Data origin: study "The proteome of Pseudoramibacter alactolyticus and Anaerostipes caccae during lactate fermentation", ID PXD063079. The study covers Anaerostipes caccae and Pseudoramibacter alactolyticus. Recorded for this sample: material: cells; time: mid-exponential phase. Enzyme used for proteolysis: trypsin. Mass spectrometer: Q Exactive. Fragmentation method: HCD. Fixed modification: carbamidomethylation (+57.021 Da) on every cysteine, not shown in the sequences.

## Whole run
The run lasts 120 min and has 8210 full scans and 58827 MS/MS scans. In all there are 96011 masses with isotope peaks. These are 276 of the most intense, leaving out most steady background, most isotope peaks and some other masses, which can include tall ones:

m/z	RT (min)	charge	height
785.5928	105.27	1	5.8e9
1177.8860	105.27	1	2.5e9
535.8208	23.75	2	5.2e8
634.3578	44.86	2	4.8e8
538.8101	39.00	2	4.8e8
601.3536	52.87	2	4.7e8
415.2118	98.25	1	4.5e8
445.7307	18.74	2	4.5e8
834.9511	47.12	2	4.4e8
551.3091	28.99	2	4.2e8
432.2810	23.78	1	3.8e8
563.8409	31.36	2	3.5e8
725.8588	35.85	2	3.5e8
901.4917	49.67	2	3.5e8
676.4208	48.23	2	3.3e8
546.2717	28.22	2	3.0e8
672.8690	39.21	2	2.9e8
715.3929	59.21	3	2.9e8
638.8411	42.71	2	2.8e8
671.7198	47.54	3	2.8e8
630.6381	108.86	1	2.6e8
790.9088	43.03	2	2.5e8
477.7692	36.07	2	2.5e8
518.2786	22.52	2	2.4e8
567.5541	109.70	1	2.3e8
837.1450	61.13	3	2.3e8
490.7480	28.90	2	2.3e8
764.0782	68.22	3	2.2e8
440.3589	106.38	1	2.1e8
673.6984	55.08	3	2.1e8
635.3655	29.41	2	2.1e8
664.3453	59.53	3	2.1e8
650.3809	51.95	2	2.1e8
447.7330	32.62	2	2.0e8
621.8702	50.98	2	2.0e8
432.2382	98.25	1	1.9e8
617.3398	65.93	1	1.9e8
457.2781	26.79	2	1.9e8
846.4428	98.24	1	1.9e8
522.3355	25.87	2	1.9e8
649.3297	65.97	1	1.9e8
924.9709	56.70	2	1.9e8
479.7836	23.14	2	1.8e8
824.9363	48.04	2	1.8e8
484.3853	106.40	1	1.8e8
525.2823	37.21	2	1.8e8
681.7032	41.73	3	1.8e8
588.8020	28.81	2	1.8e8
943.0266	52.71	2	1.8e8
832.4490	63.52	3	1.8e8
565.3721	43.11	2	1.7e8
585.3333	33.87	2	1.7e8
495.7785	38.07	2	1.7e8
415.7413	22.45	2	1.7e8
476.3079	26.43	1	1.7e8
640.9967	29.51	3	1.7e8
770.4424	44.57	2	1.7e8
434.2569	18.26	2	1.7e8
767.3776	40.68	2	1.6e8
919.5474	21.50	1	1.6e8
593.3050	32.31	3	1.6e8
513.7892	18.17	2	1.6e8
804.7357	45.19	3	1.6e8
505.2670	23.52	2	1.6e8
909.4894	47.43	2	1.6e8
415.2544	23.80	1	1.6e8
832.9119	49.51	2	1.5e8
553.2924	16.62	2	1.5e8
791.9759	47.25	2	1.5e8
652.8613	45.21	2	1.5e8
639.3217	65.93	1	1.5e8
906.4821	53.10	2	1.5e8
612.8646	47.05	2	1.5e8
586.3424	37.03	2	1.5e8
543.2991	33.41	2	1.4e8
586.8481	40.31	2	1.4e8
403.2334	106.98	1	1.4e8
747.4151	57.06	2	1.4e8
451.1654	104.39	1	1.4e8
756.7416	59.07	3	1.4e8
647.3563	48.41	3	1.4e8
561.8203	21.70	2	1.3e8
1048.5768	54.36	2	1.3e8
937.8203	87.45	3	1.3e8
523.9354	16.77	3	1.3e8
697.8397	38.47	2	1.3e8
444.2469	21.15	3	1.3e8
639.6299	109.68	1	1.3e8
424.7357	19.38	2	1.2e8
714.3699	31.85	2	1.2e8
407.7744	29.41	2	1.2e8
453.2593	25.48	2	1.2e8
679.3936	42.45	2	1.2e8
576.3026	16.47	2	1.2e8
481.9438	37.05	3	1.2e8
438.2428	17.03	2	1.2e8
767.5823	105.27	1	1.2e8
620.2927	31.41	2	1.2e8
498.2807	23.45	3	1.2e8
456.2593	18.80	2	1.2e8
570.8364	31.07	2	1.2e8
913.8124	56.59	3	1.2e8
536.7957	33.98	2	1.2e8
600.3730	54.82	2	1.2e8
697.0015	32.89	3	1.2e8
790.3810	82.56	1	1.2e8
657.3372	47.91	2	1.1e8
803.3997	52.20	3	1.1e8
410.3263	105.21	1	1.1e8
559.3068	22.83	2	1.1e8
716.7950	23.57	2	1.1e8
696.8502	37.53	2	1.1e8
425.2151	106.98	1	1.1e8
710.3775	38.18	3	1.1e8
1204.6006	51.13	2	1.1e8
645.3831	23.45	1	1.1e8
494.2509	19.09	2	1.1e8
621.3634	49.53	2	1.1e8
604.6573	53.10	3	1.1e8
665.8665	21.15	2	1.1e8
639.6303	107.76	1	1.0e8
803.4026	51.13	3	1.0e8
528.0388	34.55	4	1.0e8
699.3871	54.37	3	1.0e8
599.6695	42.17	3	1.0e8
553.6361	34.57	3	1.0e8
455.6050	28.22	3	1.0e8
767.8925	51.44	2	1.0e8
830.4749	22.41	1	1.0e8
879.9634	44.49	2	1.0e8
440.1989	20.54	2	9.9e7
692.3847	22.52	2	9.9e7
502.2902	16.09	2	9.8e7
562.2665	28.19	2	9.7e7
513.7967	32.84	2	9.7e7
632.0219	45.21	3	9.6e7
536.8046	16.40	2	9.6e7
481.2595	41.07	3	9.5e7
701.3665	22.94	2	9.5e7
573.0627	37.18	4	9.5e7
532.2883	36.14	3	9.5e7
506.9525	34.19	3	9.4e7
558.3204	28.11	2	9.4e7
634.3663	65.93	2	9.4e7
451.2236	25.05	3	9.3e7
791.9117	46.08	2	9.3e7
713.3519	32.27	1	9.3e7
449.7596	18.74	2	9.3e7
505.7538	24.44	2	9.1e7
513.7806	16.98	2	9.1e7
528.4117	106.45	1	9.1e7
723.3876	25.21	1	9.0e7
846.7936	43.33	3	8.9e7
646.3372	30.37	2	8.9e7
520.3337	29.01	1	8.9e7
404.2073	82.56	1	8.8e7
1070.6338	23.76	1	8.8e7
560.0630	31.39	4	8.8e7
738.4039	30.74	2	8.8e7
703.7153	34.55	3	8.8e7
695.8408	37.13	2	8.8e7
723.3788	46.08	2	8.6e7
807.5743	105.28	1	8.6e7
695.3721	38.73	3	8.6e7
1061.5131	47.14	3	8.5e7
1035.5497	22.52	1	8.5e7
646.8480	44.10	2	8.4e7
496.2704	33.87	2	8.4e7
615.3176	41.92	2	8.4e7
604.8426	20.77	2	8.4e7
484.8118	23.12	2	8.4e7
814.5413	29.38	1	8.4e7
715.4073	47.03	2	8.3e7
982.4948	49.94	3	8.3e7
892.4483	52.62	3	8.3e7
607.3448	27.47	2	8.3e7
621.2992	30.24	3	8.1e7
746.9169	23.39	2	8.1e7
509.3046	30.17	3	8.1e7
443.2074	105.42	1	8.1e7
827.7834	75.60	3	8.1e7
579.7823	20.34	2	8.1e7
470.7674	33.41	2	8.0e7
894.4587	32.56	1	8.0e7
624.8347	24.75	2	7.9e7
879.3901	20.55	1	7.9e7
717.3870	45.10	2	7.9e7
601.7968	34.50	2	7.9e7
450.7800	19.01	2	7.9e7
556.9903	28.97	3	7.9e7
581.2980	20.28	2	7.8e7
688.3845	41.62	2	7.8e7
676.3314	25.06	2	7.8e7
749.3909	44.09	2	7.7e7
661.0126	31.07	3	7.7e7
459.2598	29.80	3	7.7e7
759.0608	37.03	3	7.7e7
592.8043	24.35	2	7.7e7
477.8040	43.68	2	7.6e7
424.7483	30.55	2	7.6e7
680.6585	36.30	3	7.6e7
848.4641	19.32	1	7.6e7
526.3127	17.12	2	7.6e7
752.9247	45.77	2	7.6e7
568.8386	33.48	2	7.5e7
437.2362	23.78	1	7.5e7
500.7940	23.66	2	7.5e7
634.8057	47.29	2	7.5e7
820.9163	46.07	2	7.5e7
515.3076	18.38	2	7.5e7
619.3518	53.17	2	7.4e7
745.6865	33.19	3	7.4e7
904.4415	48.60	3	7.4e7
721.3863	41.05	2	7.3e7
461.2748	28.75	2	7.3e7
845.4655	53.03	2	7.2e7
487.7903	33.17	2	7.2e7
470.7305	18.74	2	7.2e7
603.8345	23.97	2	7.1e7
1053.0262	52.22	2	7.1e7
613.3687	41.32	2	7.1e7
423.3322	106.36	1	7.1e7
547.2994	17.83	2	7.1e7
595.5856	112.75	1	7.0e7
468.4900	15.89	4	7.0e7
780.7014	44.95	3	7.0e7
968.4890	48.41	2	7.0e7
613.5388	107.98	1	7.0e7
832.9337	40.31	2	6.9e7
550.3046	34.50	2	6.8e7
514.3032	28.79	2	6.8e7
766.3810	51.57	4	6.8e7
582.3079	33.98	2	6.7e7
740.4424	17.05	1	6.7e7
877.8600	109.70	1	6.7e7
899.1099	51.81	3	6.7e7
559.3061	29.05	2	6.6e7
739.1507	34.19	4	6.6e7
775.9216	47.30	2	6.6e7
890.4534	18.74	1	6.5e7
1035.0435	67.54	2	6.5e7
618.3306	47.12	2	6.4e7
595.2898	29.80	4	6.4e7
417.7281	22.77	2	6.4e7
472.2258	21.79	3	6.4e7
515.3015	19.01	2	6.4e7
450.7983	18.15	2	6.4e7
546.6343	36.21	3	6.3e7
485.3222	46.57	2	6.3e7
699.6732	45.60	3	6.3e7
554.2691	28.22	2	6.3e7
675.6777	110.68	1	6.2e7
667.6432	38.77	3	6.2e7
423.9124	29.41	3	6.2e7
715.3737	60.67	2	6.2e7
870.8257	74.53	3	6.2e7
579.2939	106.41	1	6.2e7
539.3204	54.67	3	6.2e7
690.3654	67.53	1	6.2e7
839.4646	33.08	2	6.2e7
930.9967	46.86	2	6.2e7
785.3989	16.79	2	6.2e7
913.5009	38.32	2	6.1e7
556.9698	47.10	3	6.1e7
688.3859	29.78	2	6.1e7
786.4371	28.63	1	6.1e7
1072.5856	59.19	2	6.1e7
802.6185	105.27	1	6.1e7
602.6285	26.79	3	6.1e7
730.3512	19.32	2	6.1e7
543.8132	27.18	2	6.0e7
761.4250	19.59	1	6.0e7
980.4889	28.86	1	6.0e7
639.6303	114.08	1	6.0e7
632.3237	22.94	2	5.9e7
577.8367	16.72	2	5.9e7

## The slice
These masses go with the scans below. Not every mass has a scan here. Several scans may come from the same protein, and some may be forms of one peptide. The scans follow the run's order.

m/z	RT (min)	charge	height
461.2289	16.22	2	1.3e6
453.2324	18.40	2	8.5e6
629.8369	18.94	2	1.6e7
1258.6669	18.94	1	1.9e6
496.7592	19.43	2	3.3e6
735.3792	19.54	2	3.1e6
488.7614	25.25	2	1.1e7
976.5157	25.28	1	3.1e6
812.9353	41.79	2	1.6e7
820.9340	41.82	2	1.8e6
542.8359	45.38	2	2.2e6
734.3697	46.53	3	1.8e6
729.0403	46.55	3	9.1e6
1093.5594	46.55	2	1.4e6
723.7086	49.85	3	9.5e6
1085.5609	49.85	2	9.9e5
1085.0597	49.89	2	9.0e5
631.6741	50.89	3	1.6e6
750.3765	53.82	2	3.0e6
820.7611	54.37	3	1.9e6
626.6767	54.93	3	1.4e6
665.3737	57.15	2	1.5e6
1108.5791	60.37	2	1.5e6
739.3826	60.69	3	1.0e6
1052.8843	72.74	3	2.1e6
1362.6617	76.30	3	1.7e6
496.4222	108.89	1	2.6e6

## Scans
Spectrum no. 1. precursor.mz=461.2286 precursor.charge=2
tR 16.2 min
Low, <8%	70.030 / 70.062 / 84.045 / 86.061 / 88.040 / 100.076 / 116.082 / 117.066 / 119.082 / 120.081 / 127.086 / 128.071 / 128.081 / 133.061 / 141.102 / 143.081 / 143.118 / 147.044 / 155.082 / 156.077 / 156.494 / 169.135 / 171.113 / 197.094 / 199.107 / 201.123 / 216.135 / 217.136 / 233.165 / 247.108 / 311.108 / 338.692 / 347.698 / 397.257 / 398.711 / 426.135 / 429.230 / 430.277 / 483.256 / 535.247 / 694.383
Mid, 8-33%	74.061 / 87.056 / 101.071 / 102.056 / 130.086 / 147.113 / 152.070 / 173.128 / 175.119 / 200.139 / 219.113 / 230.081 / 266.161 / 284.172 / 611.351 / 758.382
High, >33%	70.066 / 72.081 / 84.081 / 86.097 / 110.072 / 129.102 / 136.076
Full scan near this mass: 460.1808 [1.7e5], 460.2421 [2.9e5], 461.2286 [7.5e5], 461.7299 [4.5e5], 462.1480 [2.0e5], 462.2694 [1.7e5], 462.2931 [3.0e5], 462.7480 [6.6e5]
Explained peaks: 147.113 -> y_1 +K, 284.172 -> y_2 +H, 397.257 -> y_3 +I, 611.351 -> y_5 +DV, 758.382 -> y_6 +M(+15.99), 311.108 -> b_2 +YM(+15.99), 426.135 -> b_3 +D, 129.102 -> y_1-H2O, 130.086 -> y_1-NH3, 266.161 -> y_2-H2O, 694.383 -> y_6-CH4SO, 247.108 -> b_2-CH4SO, 429.230 -> p-CH4SO++, 72.081 -> imm V, 84.081 -> imm K-NH3, 86.097 -> imm L/I, 88.040 -> imm D, 110.072 -> imm H, 136.076 -> imm Y
Peptide matches:
1. YM(+15.99)DVIHK, probability 99%
Source protein: 4-hydroxy-tetrahydrodipicolinate synthase (dapA, B0M935, Anaerostipes caccae)

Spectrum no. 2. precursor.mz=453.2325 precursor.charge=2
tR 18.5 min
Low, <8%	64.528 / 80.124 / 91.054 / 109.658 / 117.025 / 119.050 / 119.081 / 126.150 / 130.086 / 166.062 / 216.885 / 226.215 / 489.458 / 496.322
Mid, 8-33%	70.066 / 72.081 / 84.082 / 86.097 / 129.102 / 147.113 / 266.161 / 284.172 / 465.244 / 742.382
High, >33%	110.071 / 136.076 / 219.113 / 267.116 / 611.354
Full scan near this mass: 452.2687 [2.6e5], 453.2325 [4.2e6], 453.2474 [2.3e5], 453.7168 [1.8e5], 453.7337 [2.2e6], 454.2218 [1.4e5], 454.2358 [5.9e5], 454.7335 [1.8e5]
Relative to scan 1, the neutral mass is about 15.99 Da lighter. Shared peaks include that scan's y_1, y_2 and y_5. Moved by the same mass: that scan's y_6 to 742.382.
Explained peaks: 147.113 -> y_1 +K, 284.172 -> y_2 +H, 496.322 -> y_4 +VI, 611.354 -> y_5 +D, 742.382 -> y_6 +M, 129.102 -> y_1-H2O, 130.086 -> y_1-NH3, 266.161 -> y_2-H2O, 267.116 -> a_2, 465.244 -> internal DVIH, 72.081 -> imm V, 84.082 -> imm K-NH3, 86.097 -> imm L/I, 110.071 -> imm H, 136.076 -> imm Y
Peptide matches:
1. YMDVIHK, probability 99%
Source protein: 4-hydroxy-tetrahydrodipicolinate synthase (dapA, B0M935, Anaerostipes caccae)

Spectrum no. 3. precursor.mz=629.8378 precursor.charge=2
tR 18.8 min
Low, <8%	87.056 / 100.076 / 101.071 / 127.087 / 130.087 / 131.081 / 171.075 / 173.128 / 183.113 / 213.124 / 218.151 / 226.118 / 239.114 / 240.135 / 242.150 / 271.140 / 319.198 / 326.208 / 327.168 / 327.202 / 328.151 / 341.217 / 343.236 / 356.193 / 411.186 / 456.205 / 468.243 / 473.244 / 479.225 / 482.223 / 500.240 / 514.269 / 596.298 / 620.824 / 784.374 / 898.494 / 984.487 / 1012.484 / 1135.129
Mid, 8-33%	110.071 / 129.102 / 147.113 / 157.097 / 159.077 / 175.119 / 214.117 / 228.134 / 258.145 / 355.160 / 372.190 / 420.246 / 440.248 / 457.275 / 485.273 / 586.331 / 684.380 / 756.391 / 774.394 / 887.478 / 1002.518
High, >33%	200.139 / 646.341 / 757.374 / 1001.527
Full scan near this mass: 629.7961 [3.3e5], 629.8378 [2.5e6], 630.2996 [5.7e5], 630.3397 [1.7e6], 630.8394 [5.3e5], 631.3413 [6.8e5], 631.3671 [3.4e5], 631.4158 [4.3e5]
Explained peaks: 147.113 -> y_1 +K, 218.151 -> y_2 +A, 319.198 -> y_3 +T, 420.246 -> y_4 +T, 646.341 -> y_6 +PE, 774.394 -> y_7 +Q, 887.478 -> y_8 +I, 1001.527 -> y_9 +N, 159.077 -> b_2 +TG, 258.145 -> b_3 +V, 372.190 -> b_4 +N, 485.273 -> b_5 +I, 129.102 -> y_1-H2O, 130.087 -> y_1-NH3, 200.139 -> y_2-H2O, 756.391 -> y_7-H2O, 757.374 -> y_7-NH3, 240.135 -> b_3-H2O, 355.160 -> b_4-NH3, 468.243 -> b_5-NH3, 131.081 -> a_2, 457.275 -> a_5, 157.097 -> internal GV, 214.117 -> internal VN, 226.118 -> internal QP, 228.134 -> internal NI, 242.150 -> internal IQ, 271.140 -> internal GVN, 327.202 -> internal VNI, 328.151 -> internal PET, 356.193 -> internal NIQ, 500.240 -> internal PETTA, 87.056 -> imm N, 101.071 -> imm Q
Peptide matches:
1. TGVNIQPETTAK, probability 99%
Source protein: 4-hydroxy-tetrahydrodipicolinate synthase (dapA, B0M935, Anaerostipes caccae)

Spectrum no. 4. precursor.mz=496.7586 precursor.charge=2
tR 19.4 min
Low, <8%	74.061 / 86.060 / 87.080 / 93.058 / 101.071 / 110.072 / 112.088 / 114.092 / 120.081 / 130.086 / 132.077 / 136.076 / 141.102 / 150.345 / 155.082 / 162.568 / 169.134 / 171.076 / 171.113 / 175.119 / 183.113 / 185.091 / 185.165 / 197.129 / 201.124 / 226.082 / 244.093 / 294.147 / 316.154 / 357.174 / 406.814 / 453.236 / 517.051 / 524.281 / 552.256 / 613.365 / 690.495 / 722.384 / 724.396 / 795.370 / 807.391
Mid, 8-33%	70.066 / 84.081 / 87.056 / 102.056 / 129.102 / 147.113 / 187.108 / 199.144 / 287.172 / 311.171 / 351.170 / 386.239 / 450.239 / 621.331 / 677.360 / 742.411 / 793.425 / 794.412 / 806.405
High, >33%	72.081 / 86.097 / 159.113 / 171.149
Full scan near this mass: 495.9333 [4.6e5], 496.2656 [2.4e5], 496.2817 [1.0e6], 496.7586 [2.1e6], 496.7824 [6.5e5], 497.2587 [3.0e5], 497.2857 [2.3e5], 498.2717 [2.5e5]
Explained peaks: 147.113 -> y_1 +K, 294.147 -> y_2 +M(+15.99), 351.170 -> y_3 +G, 450.239 -> y_4 +V, 677.360 -> y_6 +NI, 806.405 -> y_7 +E, 453.236 -> y_8++ +V, 187.108 -> b_2 +SV, 316.154 -> b_3 +E, 129.102 -> y_1-H2O, 130.086 -> y_1-NH3, 287.172 -> y_3-CH4SO, 386.239 -> y_4-CH4SO, 613.365 -> y_6-CH4SO, 742.411 -> y_7-CH4SO, 159.113 -> a_2, 226.082 -> internal EN-H2O, 244.093 -> internal EN, 357.174 -> internal ENI, 72.081 -> imm V, 84.081 -> imm K-NH3, 86.097 -> imm L/I, 87.056 -> imm N, 102.056 -> imm E
Peptide matches:
1. SVENIVGM(+15.99)K, probability 99%
Source protein: 4-hydroxy-tetrahydrodipicolinate synthase (dapA, B0M935, Anaerostipes caccae)

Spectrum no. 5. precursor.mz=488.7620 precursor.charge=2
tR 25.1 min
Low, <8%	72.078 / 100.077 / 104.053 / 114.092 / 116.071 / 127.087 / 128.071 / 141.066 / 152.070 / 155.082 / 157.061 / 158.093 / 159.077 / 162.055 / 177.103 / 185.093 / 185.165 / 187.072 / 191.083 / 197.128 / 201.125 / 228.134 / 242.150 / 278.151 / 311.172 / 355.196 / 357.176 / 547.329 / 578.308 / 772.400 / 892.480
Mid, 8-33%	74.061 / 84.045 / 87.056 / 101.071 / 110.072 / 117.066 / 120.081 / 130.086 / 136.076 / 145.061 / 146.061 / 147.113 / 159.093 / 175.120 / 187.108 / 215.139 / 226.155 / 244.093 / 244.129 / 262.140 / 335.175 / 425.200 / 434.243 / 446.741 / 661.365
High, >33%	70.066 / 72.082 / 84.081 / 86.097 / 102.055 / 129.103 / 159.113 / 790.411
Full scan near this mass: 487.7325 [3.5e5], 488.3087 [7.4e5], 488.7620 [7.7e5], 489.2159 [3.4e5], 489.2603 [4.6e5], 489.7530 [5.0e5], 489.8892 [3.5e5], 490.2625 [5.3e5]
Against scan 4, the neutral mass is about 15.99 Da lighter. Recurring here: that scan's b_2 and y_1. Moved by the same mass: scan 4's y_2 to 278.151, y_3 to 335.175, y_4 to 434.243, y_6 to 661.365, y_7 to 790.411.
Explained peaks: 147.113 -> y_1 +K, 278.151 -> y_2 +M, 335.175 -> y_3 +G, 434.243 -> y_4 +V, 547.329 -> y_5 +I, 661.365 -> y_6 +N, 790.411 -> y_7 +E, 187.108 -> b_2 +SV, 129.103 -> y_1-H2O, 130.086 -> y_1-NH3, 772.400 -> y_7-H2O, 159.113 -> a_2, 228.134 -> internal NI, 244.093 -> internal EN, 357.176 -> internal ENI, 72.082 -> imm V, 84.045 -> imm E-H2O, 84.081 -> imm K-NH3, 86.097 -> imm L/I, 87.056 -> imm N, 102.055 -> imm E, 104.053 -> imm M
Peptide matches:
1. SVENIVGMK, probability 99%
Source protein: 4-hydroxy-tetrahydrodipicolinate synthase (dapA, B0M935, Anaerostipes caccae)

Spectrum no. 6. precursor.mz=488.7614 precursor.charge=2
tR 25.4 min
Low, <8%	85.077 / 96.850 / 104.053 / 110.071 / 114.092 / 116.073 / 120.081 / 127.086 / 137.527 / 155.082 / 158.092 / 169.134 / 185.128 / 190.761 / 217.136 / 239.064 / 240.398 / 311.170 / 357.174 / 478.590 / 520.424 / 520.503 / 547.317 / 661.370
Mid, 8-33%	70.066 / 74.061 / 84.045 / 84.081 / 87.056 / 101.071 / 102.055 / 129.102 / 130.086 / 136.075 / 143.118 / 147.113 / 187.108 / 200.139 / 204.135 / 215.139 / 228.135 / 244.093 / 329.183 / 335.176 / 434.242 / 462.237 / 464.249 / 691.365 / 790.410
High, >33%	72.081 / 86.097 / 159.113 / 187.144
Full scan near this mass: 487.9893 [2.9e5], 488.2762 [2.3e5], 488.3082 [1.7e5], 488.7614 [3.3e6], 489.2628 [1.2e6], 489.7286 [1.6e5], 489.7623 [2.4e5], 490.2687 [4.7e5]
Same precursor as scan 5 and at about the same time. Shared peaks include that scan's b_2, y_1, y_3, y_4, y_6 and y_7.
Explained peaks: 147.113 -> y_1 +K, 335.176 -> y_3 +GM, 434.242 -> y_4 +V, 661.370 -> y_6 +NI, 790.410 -> y_7 +E, 187.108 -> b_2 +SV, 129.102 -> y_1-H2O, 130.086 -> y_1-NH3, 159.113 -> a_2, 200.139 -> internal NI-CO, 228.135 -> internal NI, 244.093 -> internal EN, 357.174 -> internal ENI, 72.081 -> imm V, 84.045 -> imm E-H2O, 84.081 -> imm K-NH3, 86.097 -> imm L/I, 87.056 -> imm N, 102.055 -> imm E, 104.053 -> imm M
Peptide matches:
1. SVENIVGMK, probability 99%
Source protein: 4-hydroxy-tetrahydrodipicolinate synthase (dapA, B0M935, Anaerostipes caccae)

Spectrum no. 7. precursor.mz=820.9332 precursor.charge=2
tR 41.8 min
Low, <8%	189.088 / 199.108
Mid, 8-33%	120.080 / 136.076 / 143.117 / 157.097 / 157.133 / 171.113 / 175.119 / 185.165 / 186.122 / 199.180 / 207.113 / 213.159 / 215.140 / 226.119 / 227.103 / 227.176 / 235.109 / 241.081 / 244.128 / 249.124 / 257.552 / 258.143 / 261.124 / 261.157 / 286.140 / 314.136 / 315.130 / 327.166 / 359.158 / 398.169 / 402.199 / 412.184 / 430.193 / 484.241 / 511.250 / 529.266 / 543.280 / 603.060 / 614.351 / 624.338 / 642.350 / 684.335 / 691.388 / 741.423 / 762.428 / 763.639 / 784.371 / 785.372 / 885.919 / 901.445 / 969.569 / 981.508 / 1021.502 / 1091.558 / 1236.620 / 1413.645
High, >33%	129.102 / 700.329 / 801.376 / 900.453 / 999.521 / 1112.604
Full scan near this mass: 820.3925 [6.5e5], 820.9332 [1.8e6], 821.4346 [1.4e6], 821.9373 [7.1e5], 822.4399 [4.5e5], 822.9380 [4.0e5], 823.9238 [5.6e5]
Explained peaks: 261.157 -> y_2 +NK, 700.329 -> y_5 +P(+15.99)YY, 801.376 -> y_6 +T, 900.453 -> y_7 +V, 999.521 -> y_8 +V, 1112.604 -> y_9 +L, 157.097 -> b_2 +VG, 244.128 -> b_3 +S, 359.158 -> b_4 +D, 529.266 -> b_6 +GL, 642.350 -> b_7 +L, 741.423 -> b_8 +V, 981.508 -> y_8-H2O, 226.119 -> b_3-H2O, 398.169 -> b_5-H2O, 511.250 -> b_6-H2O, 624.338 -> b_7-H2O, 129.102 -> a_2, 614.351 -> a_7, 143.117 -> internal GL-CO, 171.113 -> internal GL, 185.165 -> internal LV-CO, 199.180 -> internal LL-CO, 213.159 -> internal LV, 227.176 -> internal LL, 286.140 -> internal DGL, 136.076 -> imm Y
Peptide matches:
1. VGSDGLLVVTP(+15.99)YYNK, probability 70%
Source protein: 4-hydroxy-tetrahydrodipicolinate synthase (dapA, B0M935, Anaerostipes caccae), if the peptide is right

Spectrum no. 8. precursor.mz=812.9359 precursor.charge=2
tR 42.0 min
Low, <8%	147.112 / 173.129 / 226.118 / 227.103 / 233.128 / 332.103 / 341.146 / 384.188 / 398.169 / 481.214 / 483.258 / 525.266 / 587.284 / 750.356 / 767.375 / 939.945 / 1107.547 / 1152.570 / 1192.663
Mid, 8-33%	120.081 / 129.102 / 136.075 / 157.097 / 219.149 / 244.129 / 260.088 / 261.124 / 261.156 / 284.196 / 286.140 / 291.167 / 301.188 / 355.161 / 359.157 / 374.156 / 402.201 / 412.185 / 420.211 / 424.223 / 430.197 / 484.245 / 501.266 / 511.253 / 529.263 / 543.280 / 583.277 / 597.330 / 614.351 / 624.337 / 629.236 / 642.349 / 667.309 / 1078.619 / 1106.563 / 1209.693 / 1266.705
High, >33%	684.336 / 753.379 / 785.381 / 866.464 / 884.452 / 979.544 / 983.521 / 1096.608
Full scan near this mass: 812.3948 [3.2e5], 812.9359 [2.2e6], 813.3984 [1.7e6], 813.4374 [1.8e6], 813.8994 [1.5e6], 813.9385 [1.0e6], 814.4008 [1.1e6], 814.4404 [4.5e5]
Explained peaks: 147.112 -> y_1 +K, 261.156 -> y_2 +N, 424.223 -> y_3 +Y, 587.284 -> y_4 +Y, 684.336 -> y_5 +P, 785.381 -> y_6 +T, 884.452 -> y_7 +V, 983.521 -> y_8 +V, 1096.608 -> y_9 +L, 1209.693 -> y_10 +L, 1266.705 -> y_11 +G, 157.097 -> b_2 +VG, 244.129 -> b_3 +S, 359.157 -> b_4 +D, 529.263 -> b_6 +GL, 642.349 -> b_7 +L, 667.309 -> y_5-NH3, 767.375 -> y_6-H2O, 483.258 -> y_8-H2O++, 1192.663 -> y_10-NH3, 226.118 -> b_3-H2O, 341.146 -> b_4-H2O, 398.169 -> b_5-H2O, 511.253 -> b_6-H2O, 624.337 -> b_7-H2O, 129.102 -> a_2, 501.266 -> a_6, 614.351 -> a_7, 233.128 -> internal PY-CO, 260.088 -> internal GSD, 261.124 -> internal PY, 284.196 -> internal GLL, 286.140 -> internal DGL, 136.075 -> imm Y
Peptide matches:
1. VGSDGLLVVTPYYNK, probability 99%
Source protein: 4-hydroxy-tetrahydrodipicolinate synthase (dapA, B0M935, Anaerostipes caccae)

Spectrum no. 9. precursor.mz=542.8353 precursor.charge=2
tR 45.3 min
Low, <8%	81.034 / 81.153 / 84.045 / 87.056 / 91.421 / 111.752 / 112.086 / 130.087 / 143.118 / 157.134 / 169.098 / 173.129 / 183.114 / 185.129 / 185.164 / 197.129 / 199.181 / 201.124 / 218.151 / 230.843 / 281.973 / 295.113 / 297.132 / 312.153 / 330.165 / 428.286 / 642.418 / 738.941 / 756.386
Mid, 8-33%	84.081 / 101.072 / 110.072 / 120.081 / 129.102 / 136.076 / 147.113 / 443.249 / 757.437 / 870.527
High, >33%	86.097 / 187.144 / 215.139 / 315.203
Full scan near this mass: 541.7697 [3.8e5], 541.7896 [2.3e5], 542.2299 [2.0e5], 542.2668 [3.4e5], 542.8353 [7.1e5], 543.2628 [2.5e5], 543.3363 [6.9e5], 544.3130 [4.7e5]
Explained peaks: 147.113 -> y_1 +K, 218.151 -> y_2 +A, 315.203 -> y_3 +P, 428.286 -> y_4 +I, 642.418 -> y_6 +TL, 870.527 -> y_8 +LD, 215.139 -> b_2 +TL, 443.249 -> b_4 +LD, 129.102 -> y_1-H2O, 130.087 -> y_1-NH3, 201.124 -> y_2-NH3, 197.129 -> b_2-H2O, 187.144 -> a_2, 169.098 -> internal PA, 312.153 -> internal LDT-H2O, 330.165 -> internal LDT, 84.081 -> imm K-NH3, 86.097 -> imm L/I
Peptide matches:
1. TLLDTLIPAK, probability 99%
Source protein: phosphoenolpyruvate--glycerone phosphotransferase (dhaL, B0MBE6, Anaerostipes caccae)

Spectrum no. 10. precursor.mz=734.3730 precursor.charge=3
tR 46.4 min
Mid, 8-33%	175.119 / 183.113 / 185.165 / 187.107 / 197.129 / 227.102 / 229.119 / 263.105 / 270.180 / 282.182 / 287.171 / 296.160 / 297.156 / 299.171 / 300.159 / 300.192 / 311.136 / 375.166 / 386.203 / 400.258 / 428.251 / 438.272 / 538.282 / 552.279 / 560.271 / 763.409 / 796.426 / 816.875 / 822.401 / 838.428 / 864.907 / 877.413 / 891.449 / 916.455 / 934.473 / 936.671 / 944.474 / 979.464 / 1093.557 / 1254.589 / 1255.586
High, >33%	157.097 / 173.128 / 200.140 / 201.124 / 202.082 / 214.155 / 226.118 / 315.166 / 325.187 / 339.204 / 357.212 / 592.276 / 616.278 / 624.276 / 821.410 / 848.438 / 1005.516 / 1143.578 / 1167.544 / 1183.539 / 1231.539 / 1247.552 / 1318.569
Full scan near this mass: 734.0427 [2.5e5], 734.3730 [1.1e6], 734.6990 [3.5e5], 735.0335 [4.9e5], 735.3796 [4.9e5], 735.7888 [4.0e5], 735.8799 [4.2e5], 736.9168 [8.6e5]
Explained peaks: 1247.552 -> y_10, 624.276 -> y_10++, 1318.569 -> y_11 +A, 816.875 -> y_14++ +SNI, 157.097 -> b_2 +GV, 270.180 -> b_3 +I, 357.212 -> b_4 +S, 1183.539 -> y_10-CH4SO, 592.276 -> y_10-CH4SO++, 864.907 -> y_15-NH3++, 339.204 -> b_4-H2O, 438.272 -> b_5-H2O
Peptide matches:
1. GVISVLSNIAPQETHDM(+15.99)VM(+15.99)K, probability 90%
Source protein: 4-hydroxy-tetrahydrodipicolinate synthase (dapA, B0M935, Anaerostipes caccae)

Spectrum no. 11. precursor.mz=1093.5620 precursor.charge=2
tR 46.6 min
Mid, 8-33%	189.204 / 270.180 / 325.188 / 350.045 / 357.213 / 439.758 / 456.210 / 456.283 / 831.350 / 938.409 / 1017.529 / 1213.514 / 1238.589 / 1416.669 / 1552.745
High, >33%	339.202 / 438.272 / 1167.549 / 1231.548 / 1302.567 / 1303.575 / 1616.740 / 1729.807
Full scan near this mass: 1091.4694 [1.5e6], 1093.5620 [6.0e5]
Explained peaks: 1231.548 -> y_10, 1302.567 -> y_11 +A, 1616.740 -> y_14 +SNI, 1729.807 -> y_15 +L, 270.180 -> b_3 +GVI, 357.213 -> b_4 +S, 456.283 -> b_5 +V, 1167.549 -> y_10-CH4SO, 1213.514 -> y_10-H2O, 1238.589 -> y_11-CH4SO, 1552.745 -> y_14-CH4SO, 339.202 -> b_4-H2O, 438.272 -> b_5-H2O, 456.210 -> internal PQET, 1303.575 -> y_11 M+1
Peptide matches:
1. GVISVLSNIAPQETHDM(+15.99)VMK selected as M+1, probability 45%
2. GVISVLSNIAPQETHDMVM(+15.99)K selected as M+1, probability 35%
The doubt is over which residue is modified.
Source protein: 4-hydroxy-tetrahydrodipicolinate synthase (dapA, B0M935, Anaerostipes caccae)

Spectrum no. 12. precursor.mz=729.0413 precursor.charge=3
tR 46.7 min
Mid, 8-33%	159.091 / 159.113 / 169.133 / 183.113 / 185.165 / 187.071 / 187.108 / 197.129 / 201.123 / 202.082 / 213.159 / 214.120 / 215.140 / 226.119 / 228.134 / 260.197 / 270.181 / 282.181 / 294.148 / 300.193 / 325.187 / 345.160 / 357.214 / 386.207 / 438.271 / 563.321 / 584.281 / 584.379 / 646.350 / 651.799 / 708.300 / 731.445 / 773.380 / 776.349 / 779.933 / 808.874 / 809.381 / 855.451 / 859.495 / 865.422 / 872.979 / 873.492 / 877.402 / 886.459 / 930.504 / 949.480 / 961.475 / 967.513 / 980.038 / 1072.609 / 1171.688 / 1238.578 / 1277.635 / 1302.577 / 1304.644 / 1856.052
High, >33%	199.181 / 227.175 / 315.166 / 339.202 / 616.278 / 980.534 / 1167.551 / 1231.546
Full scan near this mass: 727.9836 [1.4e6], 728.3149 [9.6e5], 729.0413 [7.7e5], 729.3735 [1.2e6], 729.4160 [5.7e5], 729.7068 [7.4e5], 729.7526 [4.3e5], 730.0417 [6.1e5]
Against scan 10, this peptide measures about 16.00 Da lighter. Recurring here: that scan's b_3 and b_4. Shifted by that mass, divided by the ion's charge: scan 10's y_10 to 1231.546, y_10++ to 616.278, y_11 to 1302.577, y_14++ to 808.874.
Explained peaks: 294.148 -> y_2 +M(+15.99)K, 776.349 -> y_6, 877.402 -> y_7 +T, 1231.546 -> y_10 +PQE, 616.278 -> y_10++, 1302.577 -> y_11 +A, 651.799 -> y_11++, 808.874 -> y_14++ +SNI, 865.422 -> y_15++ +L, 270.181 -> b_3 +GVI, 357.214 -> b_4 +S, 1167.551 -> y_10-CH4SO, 584.281 -> y_10-CH4SO++, 1238.578 -> y_11-CH4SO, 949.480 -> y_17-H2O++, 339.202 -> b_4-H2O, 438.271 -> b_5-H2O, 282.181 -> internal IAP, 300.193 -> internal VIS, 315.166 -> internal LSN, 386.207 -> internal SNIA, 708.300 -> internal PQETHD, 809.381 -> y_14++ M+1
Peptide matches:
1. GVISVLSNIAPQETHDMVM(+15.99)K, probability 85%
Source protein: 4-hydroxy-tetrahydrodipicolinate synthase (dapA, B0M935, Anaerostipes caccae)
Probable co-eluting peptide: IIVDSVSGDKVNVQFPVGAIK/3 at m/z 729.08, with 227.175 -> b_2, 260.197 -> y_2, 584.379 -> y_6, 731.445 -> y_7, 886.459 -> b_9, 1171.688 -> y_11

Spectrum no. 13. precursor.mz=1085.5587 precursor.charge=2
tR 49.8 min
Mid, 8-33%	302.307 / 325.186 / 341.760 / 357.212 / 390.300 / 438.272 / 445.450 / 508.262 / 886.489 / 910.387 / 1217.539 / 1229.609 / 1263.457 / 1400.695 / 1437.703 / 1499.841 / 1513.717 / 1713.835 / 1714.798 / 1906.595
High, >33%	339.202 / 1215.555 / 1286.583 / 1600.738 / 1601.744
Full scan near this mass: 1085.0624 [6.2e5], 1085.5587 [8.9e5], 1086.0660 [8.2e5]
Explained peaks: 508.262 -> y_4, 1215.555 -> y_10, 1286.583 -> y_11 +A, 1513.717 -> y_13 +NI, 1600.738 -> y_14 +S, 1713.835 -> y_15 +L, 357.212 -> b_4, 339.202 -> b_4-H2O, 438.272 -> b_5-H2O, 1601.744 -> y_14 M+1
Peptide matches:
1. GVISVLSNIAPQETHDMVMK selected as M+1, probability 90%
Source protein: 4-hydroxy-tetrahydrodipicolinate synthase (dapA, B0M935, Anaerostipes caccae)

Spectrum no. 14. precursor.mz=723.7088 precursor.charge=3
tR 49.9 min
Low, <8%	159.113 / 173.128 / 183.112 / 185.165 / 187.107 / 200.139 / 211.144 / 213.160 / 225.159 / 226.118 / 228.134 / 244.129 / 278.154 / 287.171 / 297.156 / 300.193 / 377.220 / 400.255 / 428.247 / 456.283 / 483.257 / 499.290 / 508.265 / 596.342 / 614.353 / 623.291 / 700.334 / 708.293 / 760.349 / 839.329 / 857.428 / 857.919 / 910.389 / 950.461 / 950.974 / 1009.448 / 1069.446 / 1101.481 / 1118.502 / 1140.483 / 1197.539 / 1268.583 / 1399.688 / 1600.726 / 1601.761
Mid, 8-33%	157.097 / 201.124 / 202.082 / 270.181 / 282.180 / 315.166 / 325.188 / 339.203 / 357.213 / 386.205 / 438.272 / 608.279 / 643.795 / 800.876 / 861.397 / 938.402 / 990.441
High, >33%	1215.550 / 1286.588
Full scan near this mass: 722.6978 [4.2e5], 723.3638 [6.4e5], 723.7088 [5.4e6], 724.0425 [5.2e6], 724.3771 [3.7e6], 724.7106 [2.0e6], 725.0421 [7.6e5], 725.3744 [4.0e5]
Against scan 12, this peptide measures about 16.00 Da lighter. Shared peaks include that scan's b_3 and b_4. Shifted by that mass, divided by the ion's charge: scan 12's y_2 to 278.154, y_6 to 760.349, y_7 to 861.397, y_10 to 1215.550, y_10++ to 608.279.
Explained peaks: 278.154 -> y_2 +MK, 377.220 -> y_3 +V, 508.265 -> y_4 +M, 623.291 -> y_5 +D, 760.349 -> y_6 +H, 861.397 -> y_7 +T, 990.441 -> y_8 +E, 1118.502 -> y_9 +Q, 1215.550 -> y_10 +P, 608.279 -> y_10++, 1286.588 -> y_11 +A, 643.795 -> y_11++, 1399.688 -> y_12 +I, 700.334 -> y_12++, 1600.726 -> y_14 +SN, 800.876 -> y_14++, 857.428 -> y_15++ +L, 950.461 -> y_17++ +SV, 157.097 -> b_2 +GV, 270.181 -> b_3 +I, 357.213 -> b_4 +S, 456.283 -> b_5 +V, 1101.481 -> y_9-NH3, 1197.539 -> y_10-H2O, 1268.583 -> y_11-H2O, 339.203 -> b_4-H2O, 438.272 -> b_5-H2O, 159.113 -> internal SV-CO, 173.128 -> internal IS-CO, 183.112 -> internal IS-H2O, 185.165 -> internal VI-CO, 187.107 -> internal SV, 200.139 -> internal NI-CO, 201.124 -> internal IS, 202.082 -> internal SN, 213.160 -> internal VI, 226.118 -> internal PQ, 228.134 -> internal NI, 282.180 -> internal IAP, 297.156 -> internal APQ, 300.193 -> internal VIS, 315.166 -> internal LSN, 386.205 -> internal SNIA, 708.293 -> internal PQETHD
Peptide matches:
1. GVISVLSNIAPQETHDMVMK, probability 99%
Source protein: 4-hydroxy-tetrahydrodipicolinate synthase (dapA, B0M935, Anaerostipes caccae)

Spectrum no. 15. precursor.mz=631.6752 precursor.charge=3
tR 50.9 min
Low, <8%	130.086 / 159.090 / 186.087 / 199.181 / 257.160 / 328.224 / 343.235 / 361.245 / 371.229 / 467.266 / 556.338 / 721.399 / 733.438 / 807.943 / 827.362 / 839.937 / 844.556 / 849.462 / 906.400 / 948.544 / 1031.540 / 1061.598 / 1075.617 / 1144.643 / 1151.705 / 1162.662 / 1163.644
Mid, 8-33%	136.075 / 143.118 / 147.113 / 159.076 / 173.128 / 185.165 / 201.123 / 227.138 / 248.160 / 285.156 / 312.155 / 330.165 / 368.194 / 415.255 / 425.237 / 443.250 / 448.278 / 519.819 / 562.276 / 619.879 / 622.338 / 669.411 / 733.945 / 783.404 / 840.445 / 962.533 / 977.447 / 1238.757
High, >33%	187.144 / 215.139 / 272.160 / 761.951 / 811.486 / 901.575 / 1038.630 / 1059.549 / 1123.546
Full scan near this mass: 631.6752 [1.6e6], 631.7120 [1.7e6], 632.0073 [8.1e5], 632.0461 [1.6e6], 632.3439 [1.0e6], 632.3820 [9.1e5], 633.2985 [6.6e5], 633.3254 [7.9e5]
Compared with scan 9, this peptide measures about 808.35 Da heavier. The peaks in common include scan 9's b_2, b_4 and y_1. Moved by the same mass: that scan's y_3 to 1123.546 (y_10 here).
Explained peaks: 147.113 -> y_1 +K, 827.362 -> y_7, 1123.546 -> y_10 +PAK, 562.276 -> y_10++, 783.404 -> y_14++, 839.937 -> y_15++ +L, 215.139 -> b_2 +TL, 328.224 -> b_3 +L, 443.250 -> b_4 +D, 130.086 -> y_1-NH3, 201.123 -> y_2-NH3, 330.165 -> y_3-NH3, 1059.549 -> y_10-CH4SO, 807.943 -> y_15-CH4SO++, 425.237 -> b_4-H2O, 187.144 -> a_2, 415.255 -> a_4, 840.445 -> y_15++ M+1
Peptide matches:
1. TLLDTLIPAKDAFM(+15.99)EAK, probability 90%
Source protein: phosphoenolpyruvate--glycerone phosphotransferase (dhaL, B0MBE6, Anaerostipes caccae)
Probable co-eluting peptide: TGLVGGAVSIHGGIILSITK/3 at m/z 631.71, with 159.076 -> b_2, 248.160 -> y_2, 272.160 -> b_3, 361.245 -> y_3, 371.229 -> b_4, 448.278 -> y_4, 844.556 -> y_8, 901.575 -> y_9, 1038.630 -> y_10

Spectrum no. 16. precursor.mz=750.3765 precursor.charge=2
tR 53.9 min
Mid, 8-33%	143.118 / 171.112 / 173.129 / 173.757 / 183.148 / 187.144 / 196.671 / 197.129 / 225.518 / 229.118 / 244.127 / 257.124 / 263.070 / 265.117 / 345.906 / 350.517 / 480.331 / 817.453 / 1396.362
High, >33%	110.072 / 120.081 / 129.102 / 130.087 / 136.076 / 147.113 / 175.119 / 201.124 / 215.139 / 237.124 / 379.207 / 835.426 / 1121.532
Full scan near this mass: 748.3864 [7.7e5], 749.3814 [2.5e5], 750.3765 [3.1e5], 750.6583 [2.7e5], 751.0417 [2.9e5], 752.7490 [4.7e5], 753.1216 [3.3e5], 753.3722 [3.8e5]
Explained peaks: no assignments
Peptide matches: no confident match

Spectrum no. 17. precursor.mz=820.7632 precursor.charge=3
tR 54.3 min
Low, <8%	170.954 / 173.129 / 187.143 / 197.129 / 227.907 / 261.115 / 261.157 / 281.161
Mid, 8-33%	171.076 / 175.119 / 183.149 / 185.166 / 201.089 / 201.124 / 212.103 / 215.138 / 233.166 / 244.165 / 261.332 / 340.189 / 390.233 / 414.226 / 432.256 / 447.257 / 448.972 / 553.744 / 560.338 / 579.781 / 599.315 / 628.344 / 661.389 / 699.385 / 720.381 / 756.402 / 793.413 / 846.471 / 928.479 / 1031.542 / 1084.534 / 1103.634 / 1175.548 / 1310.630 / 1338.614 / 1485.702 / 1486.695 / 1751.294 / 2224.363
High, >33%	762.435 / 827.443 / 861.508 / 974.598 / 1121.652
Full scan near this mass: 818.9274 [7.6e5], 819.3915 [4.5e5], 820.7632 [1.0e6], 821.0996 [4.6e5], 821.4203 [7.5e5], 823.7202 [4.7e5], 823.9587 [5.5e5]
Explained peaks: 390.233 -> y_4, 447.257 -> y_5 +G, 560.338 -> y_6 +L, 661.389 -> y_7 +T, 762.435 -> y_8 +T, 861.508 -> y_9 +V, 974.598 -> y_10 +I, 1121.652 -> y_11 +F, 628.344 -> b_6, 699.385 -> b_7 +A, 756.402 -> b_8 +G, 827.443 -> b_9 +A, 414.226 -> b_9++, 928.479 -> b_10 +T, 1175.548 -> b_12 +SC, 1338.614 -> b_13 +Y, 1485.702 -> b_14 +F, 201.124 -> y_2-NH3, 1103.634 -> y_11-H2O, 187.143 -> internal TL-CO, 197.129 -> internal TL-H2O, 215.138 -> internal TL, 1486.695 -> b_14 M+1
Peptide matches:
1. SRGVLDAGATSCYFIVTTLGTAAK selected as M+1, probability 99%
Source protein: phosphoenolpyruvate--glycerone phosphotransferase (dhaL, B0MBE6, Anaerostipes caccae)

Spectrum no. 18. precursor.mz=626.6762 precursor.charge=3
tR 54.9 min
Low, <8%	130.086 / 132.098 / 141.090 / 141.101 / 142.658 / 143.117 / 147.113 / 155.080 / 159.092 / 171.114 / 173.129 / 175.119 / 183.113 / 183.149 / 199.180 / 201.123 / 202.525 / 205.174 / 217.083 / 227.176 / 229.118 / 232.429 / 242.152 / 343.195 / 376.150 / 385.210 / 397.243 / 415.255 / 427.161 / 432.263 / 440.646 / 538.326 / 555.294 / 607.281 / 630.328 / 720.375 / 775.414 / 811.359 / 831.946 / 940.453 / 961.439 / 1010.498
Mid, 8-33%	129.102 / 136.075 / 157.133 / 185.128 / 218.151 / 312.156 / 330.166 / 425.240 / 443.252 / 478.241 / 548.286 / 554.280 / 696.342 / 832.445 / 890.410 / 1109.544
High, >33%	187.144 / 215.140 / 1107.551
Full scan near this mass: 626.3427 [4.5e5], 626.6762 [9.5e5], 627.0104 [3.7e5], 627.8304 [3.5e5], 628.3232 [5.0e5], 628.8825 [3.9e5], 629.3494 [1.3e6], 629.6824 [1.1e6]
Explained peaks: 147.113 -> y_1 +K, 218.151 -> y_2 +A, 478.241 -> y_4 +ME, 696.342 -> y_6 +AF, 811.359 -> y_7 +D, 1010.498 -> y_9 +AK, 1107.551 -> y_10 +P, 554.280 -> y_10++, 831.946 -> y_15++, 215.140 -> b_2 +TL, 443.252 -> b_4 +LD, 129.102 -> y_1-H2O, 130.086 -> y_1-NH3, 201.123 -> y_2-NH3, 330.166 -> y_3-NH3, 425.240 -> b_4-H2O, 187.144 -> a_2, 415.255 -> a_4, 199.180 -> internal LL-CO, 217.083 -> internal DT, 227.176 -> internal LL, 229.118 -> internal LD, 630.328 -> internal PAKDAF, 832.445 -> y_15++ M+1
Peptide matches:
1. TLLDTLIPAKDAFMEAK selected as M+1, probability 98%
Source protein: phosphoenolpyruvate--glycerone phosphotransferase (dhaL, B0MBE6, Anaerostipes caccae)

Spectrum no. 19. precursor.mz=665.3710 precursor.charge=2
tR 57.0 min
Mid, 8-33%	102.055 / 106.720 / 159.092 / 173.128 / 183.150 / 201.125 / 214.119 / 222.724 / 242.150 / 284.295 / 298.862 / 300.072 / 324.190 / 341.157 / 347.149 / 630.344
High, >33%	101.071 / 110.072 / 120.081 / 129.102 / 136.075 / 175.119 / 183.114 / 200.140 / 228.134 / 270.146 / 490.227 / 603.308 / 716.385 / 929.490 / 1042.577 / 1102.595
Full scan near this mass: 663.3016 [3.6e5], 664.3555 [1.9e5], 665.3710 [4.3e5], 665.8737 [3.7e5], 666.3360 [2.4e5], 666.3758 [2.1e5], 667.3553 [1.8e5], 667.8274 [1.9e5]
Explained peaks: 175.119 -> y_1 +R, 490.227 -> y_4 +GEE, 603.308 -> y_5 +L, 716.385 -> y_6 +L, 929.490 -> y_8 +NV, 1042.577 -> y_9 +L, 270.146 -> b_3-H2O, 102.055 -> imm E
Peptide matches:
1. SSILNVLLGEER, probability 99%
Source protein: tRNA modification GTPase MnmE (mnmE, B0MH45, Anaerostipes caccae)

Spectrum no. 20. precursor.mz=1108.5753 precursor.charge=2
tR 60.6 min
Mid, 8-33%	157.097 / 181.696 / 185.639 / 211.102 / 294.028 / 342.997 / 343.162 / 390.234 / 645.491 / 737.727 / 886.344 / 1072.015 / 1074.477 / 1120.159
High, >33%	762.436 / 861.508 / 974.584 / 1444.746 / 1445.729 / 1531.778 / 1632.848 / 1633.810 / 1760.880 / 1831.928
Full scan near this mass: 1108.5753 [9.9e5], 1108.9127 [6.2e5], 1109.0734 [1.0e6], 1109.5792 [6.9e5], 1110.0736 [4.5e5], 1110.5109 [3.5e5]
Explained peaks: 390.234 -> y_4, 762.436 -> y_8, 861.508 -> y_9 +V, 974.584 -> y_10 +I, 1444.746 -> y_13 +CYF, 1531.778 -> y_14 +S, 1632.848 -> y_15 +T, 1760.880 -> y_17 +GA, 1831.928 -> y_18 +A, 157.097 -> b_2 +GV
Peptide matches:
1. GVLDAGATSCYFIVTTLGTAAK, probability 90%
Source protein: phosphoenolpyruvate--glycerone phosphotransferase (dhaL, B0MBE6, Anaerostipes caccae)

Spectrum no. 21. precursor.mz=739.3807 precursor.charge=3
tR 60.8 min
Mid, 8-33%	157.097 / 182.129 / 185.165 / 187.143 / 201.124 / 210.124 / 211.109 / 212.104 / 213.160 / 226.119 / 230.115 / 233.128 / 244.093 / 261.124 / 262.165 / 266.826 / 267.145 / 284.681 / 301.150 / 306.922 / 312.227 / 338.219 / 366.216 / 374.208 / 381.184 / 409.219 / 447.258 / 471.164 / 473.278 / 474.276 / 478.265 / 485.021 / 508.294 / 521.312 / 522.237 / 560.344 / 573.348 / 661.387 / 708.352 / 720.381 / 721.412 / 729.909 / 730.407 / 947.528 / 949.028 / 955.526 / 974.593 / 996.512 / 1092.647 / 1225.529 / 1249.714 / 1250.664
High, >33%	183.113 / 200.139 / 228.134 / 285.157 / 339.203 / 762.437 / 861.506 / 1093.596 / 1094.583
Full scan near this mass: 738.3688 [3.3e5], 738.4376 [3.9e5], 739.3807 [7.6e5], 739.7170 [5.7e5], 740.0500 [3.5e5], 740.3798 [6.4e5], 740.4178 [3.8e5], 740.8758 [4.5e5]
Same neutral mass as scan 20, at another charge and at about the same time. The peaks in common include scan 20's b_2, y_8, y_9 and y_10.
Explained peaks: 447.258 -> y_5, 560.344 -> y_6 +L, 661.387 -> y_7 +T, 762.437 -> y_8 +T, 861.506 -> y_9 +V, 974.593 -> y_10 +I, 157.097 -> b_2 +GV, 200.139 -> y_2-H2O, 201.124 -> y_2-NH3
Peptide matches:
1. GVLDAGATSCYFIVTTLGTAAK, probability 90%
Source protein: phosphoenolpyruvate--glycerone phosphotransferase (dhaL, B0MBE6, Anaerostipes caccae)

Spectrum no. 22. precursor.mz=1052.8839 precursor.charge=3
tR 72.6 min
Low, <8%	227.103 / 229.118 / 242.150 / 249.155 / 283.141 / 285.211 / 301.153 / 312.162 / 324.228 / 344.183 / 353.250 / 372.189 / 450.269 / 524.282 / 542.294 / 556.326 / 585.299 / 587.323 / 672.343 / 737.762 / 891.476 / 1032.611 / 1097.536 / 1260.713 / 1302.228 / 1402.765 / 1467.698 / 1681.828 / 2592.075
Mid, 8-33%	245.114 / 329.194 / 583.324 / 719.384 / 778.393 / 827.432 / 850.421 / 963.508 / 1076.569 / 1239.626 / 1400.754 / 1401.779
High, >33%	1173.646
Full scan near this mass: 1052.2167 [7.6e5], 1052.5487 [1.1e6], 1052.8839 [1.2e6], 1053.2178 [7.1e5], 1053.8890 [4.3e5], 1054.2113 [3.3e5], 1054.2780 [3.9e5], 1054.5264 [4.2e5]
Explained peaks: 329.194 -> y_3 +PGR, 556.326 -> y_5 +NI, 719.384 -> y_6 +Y, 850.421 -> y_7 +M, 963.508 -> y_8 +I, 1173.646 -> y_10 +PI, 587.323 -> y_10++, 1400.754 -> y_12 +NI, 301.153 -> b_3 +ATQ, 372.189 -> b_4 +A, 542.294 -> b_6 +GL, 312.162 -> y_3-NH3, 283.141 -> b_3-H2O, 524.282 -> b_6-H2O, 229.118 -> internal VE, 242.150 -> internal AGL, 324.228 -> internal IPI
Peptide matches:
1. ATQAGLVEYYTSIGNSVNIPIIMYNIPGR selected as M+2, probability 85%
Source protein: 4-hydroxy-tetrahydrodipicolinate synthase (dapA, B0M935, Anaerostipes caccae)

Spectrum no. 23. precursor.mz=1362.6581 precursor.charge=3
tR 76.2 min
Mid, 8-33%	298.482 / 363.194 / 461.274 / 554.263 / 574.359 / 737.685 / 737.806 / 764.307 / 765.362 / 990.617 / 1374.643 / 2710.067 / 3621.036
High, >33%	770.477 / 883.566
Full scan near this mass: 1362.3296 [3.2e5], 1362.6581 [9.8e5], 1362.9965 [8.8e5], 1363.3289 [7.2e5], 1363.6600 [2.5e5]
Explained peaks: 461.274 -> y_5, 574.359 -> y_6 +L, 770.477 -> y_8 +PV, 883.566 -> y_9 +L, 554.263 -> b_6-H2O
Peptide matches:
1. EASGNLSQVADALYLTDGELDM(+15.99)YSGNDDQILPVLSLGGK selected as M+1, probability 40%
2. EASGNLSQVADALYLTDGELDM(+15.99)YSGN(+0.98)DDQILPVLSLGGK, probability 10%
The 1 Da shift has two readings: isotope or deamidation.
Source protein: 4-hydroxy-tetrahydrodipicolinate synthase (dapA, B0M935, Anaerostipes caccae), if the peptide is right

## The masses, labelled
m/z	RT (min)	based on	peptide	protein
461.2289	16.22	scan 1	YM(+15.99)DVIHK	dapA
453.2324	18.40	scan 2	YMDVIHK	dapA
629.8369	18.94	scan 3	TGVNIQPETTAK	dapA
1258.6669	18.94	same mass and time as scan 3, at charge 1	TGVNIQPETTAK	dapA
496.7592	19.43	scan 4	SVENIVGM(+15.99)K	dapA
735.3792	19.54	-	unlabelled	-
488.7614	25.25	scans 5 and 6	SVENIVGMK	dapA
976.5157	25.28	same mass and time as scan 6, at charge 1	SVENIVGMK	dapA
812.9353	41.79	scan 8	VGSDGLLVVTPYYNK	dapA
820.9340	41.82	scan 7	VGSDGLLVVTP(+15.99)YYNK (uncertain)	dapA, if the peptide is right
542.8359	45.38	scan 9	TLLDTLIPAK	dhaL
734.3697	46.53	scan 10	GVISVLSNIAPQETHDM(+15.99)VM(+15.99)K	dapA
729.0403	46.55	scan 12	GVISVLSNIAPQETHDMVM(+15.99)K	dapA
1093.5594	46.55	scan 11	GVISVLSNIAPQETHDM(+15.99)VMK selected as M+1 (site uncertain)	dapA
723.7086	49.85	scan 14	GVISVLSNIAPQETHDMVMK	dapA
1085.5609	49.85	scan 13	GVISVLSNIAPQETHDMVMK selected as M+1	dapA
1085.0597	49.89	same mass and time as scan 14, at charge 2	GVISVLSNIAPQETHDMVMK	dapA
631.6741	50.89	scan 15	TLLDTLIPAKDAFM(+15.99)EAK	dhaL
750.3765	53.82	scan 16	unlabelled	-
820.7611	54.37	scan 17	SRGVLDAGATSCYFIVTTLGTAAK selected as M+1	dhaL
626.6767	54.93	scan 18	TLLDTLIPAKDAFMEAK selected as M+1	dhaL
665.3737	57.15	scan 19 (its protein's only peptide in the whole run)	SSILNVLLGEER	mnmE (rests on one peptide)
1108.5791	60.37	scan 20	GVLDAGATSCYFIVTTLGTAAK	dhaL
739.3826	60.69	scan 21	GVLDAGATSCYFIVTTLGTAAK	dhaL
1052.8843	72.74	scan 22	ATQAGLVEYYTSIGNSVNIPIIMYNIPGR selected as M+2	dapA
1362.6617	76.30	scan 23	EASGNLSQVADALYLTDGELDM(+15.99)YSGNDDQILPVLSLGGK selected as M+1 (only a guess)	dapA, if the peptide is right
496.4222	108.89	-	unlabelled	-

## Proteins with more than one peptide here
- Scans 1, 2, 3, 4, 5, 6, 8, 10, 11, 12, 13, 14 and 22: 6 peptides of 4-hydroxy-tetrahydrodipicolinate synthase (dapA, B0M935, Anaerostipes caccae). These scans cover residues 99-154, 158-166, 206-225 and 241-247 of its 296 residues. Scans 7 and 23 may belong here too.
- Scans 9, 15, 17, 18, 20 and 21: 4 peptides of phosphoenolpyruvate--glycerone phosphotransferase (dhaL, B0MBE6, Anaerostipes caccae). These scans cover residues 170-186 and 227-250 of its 254 residues.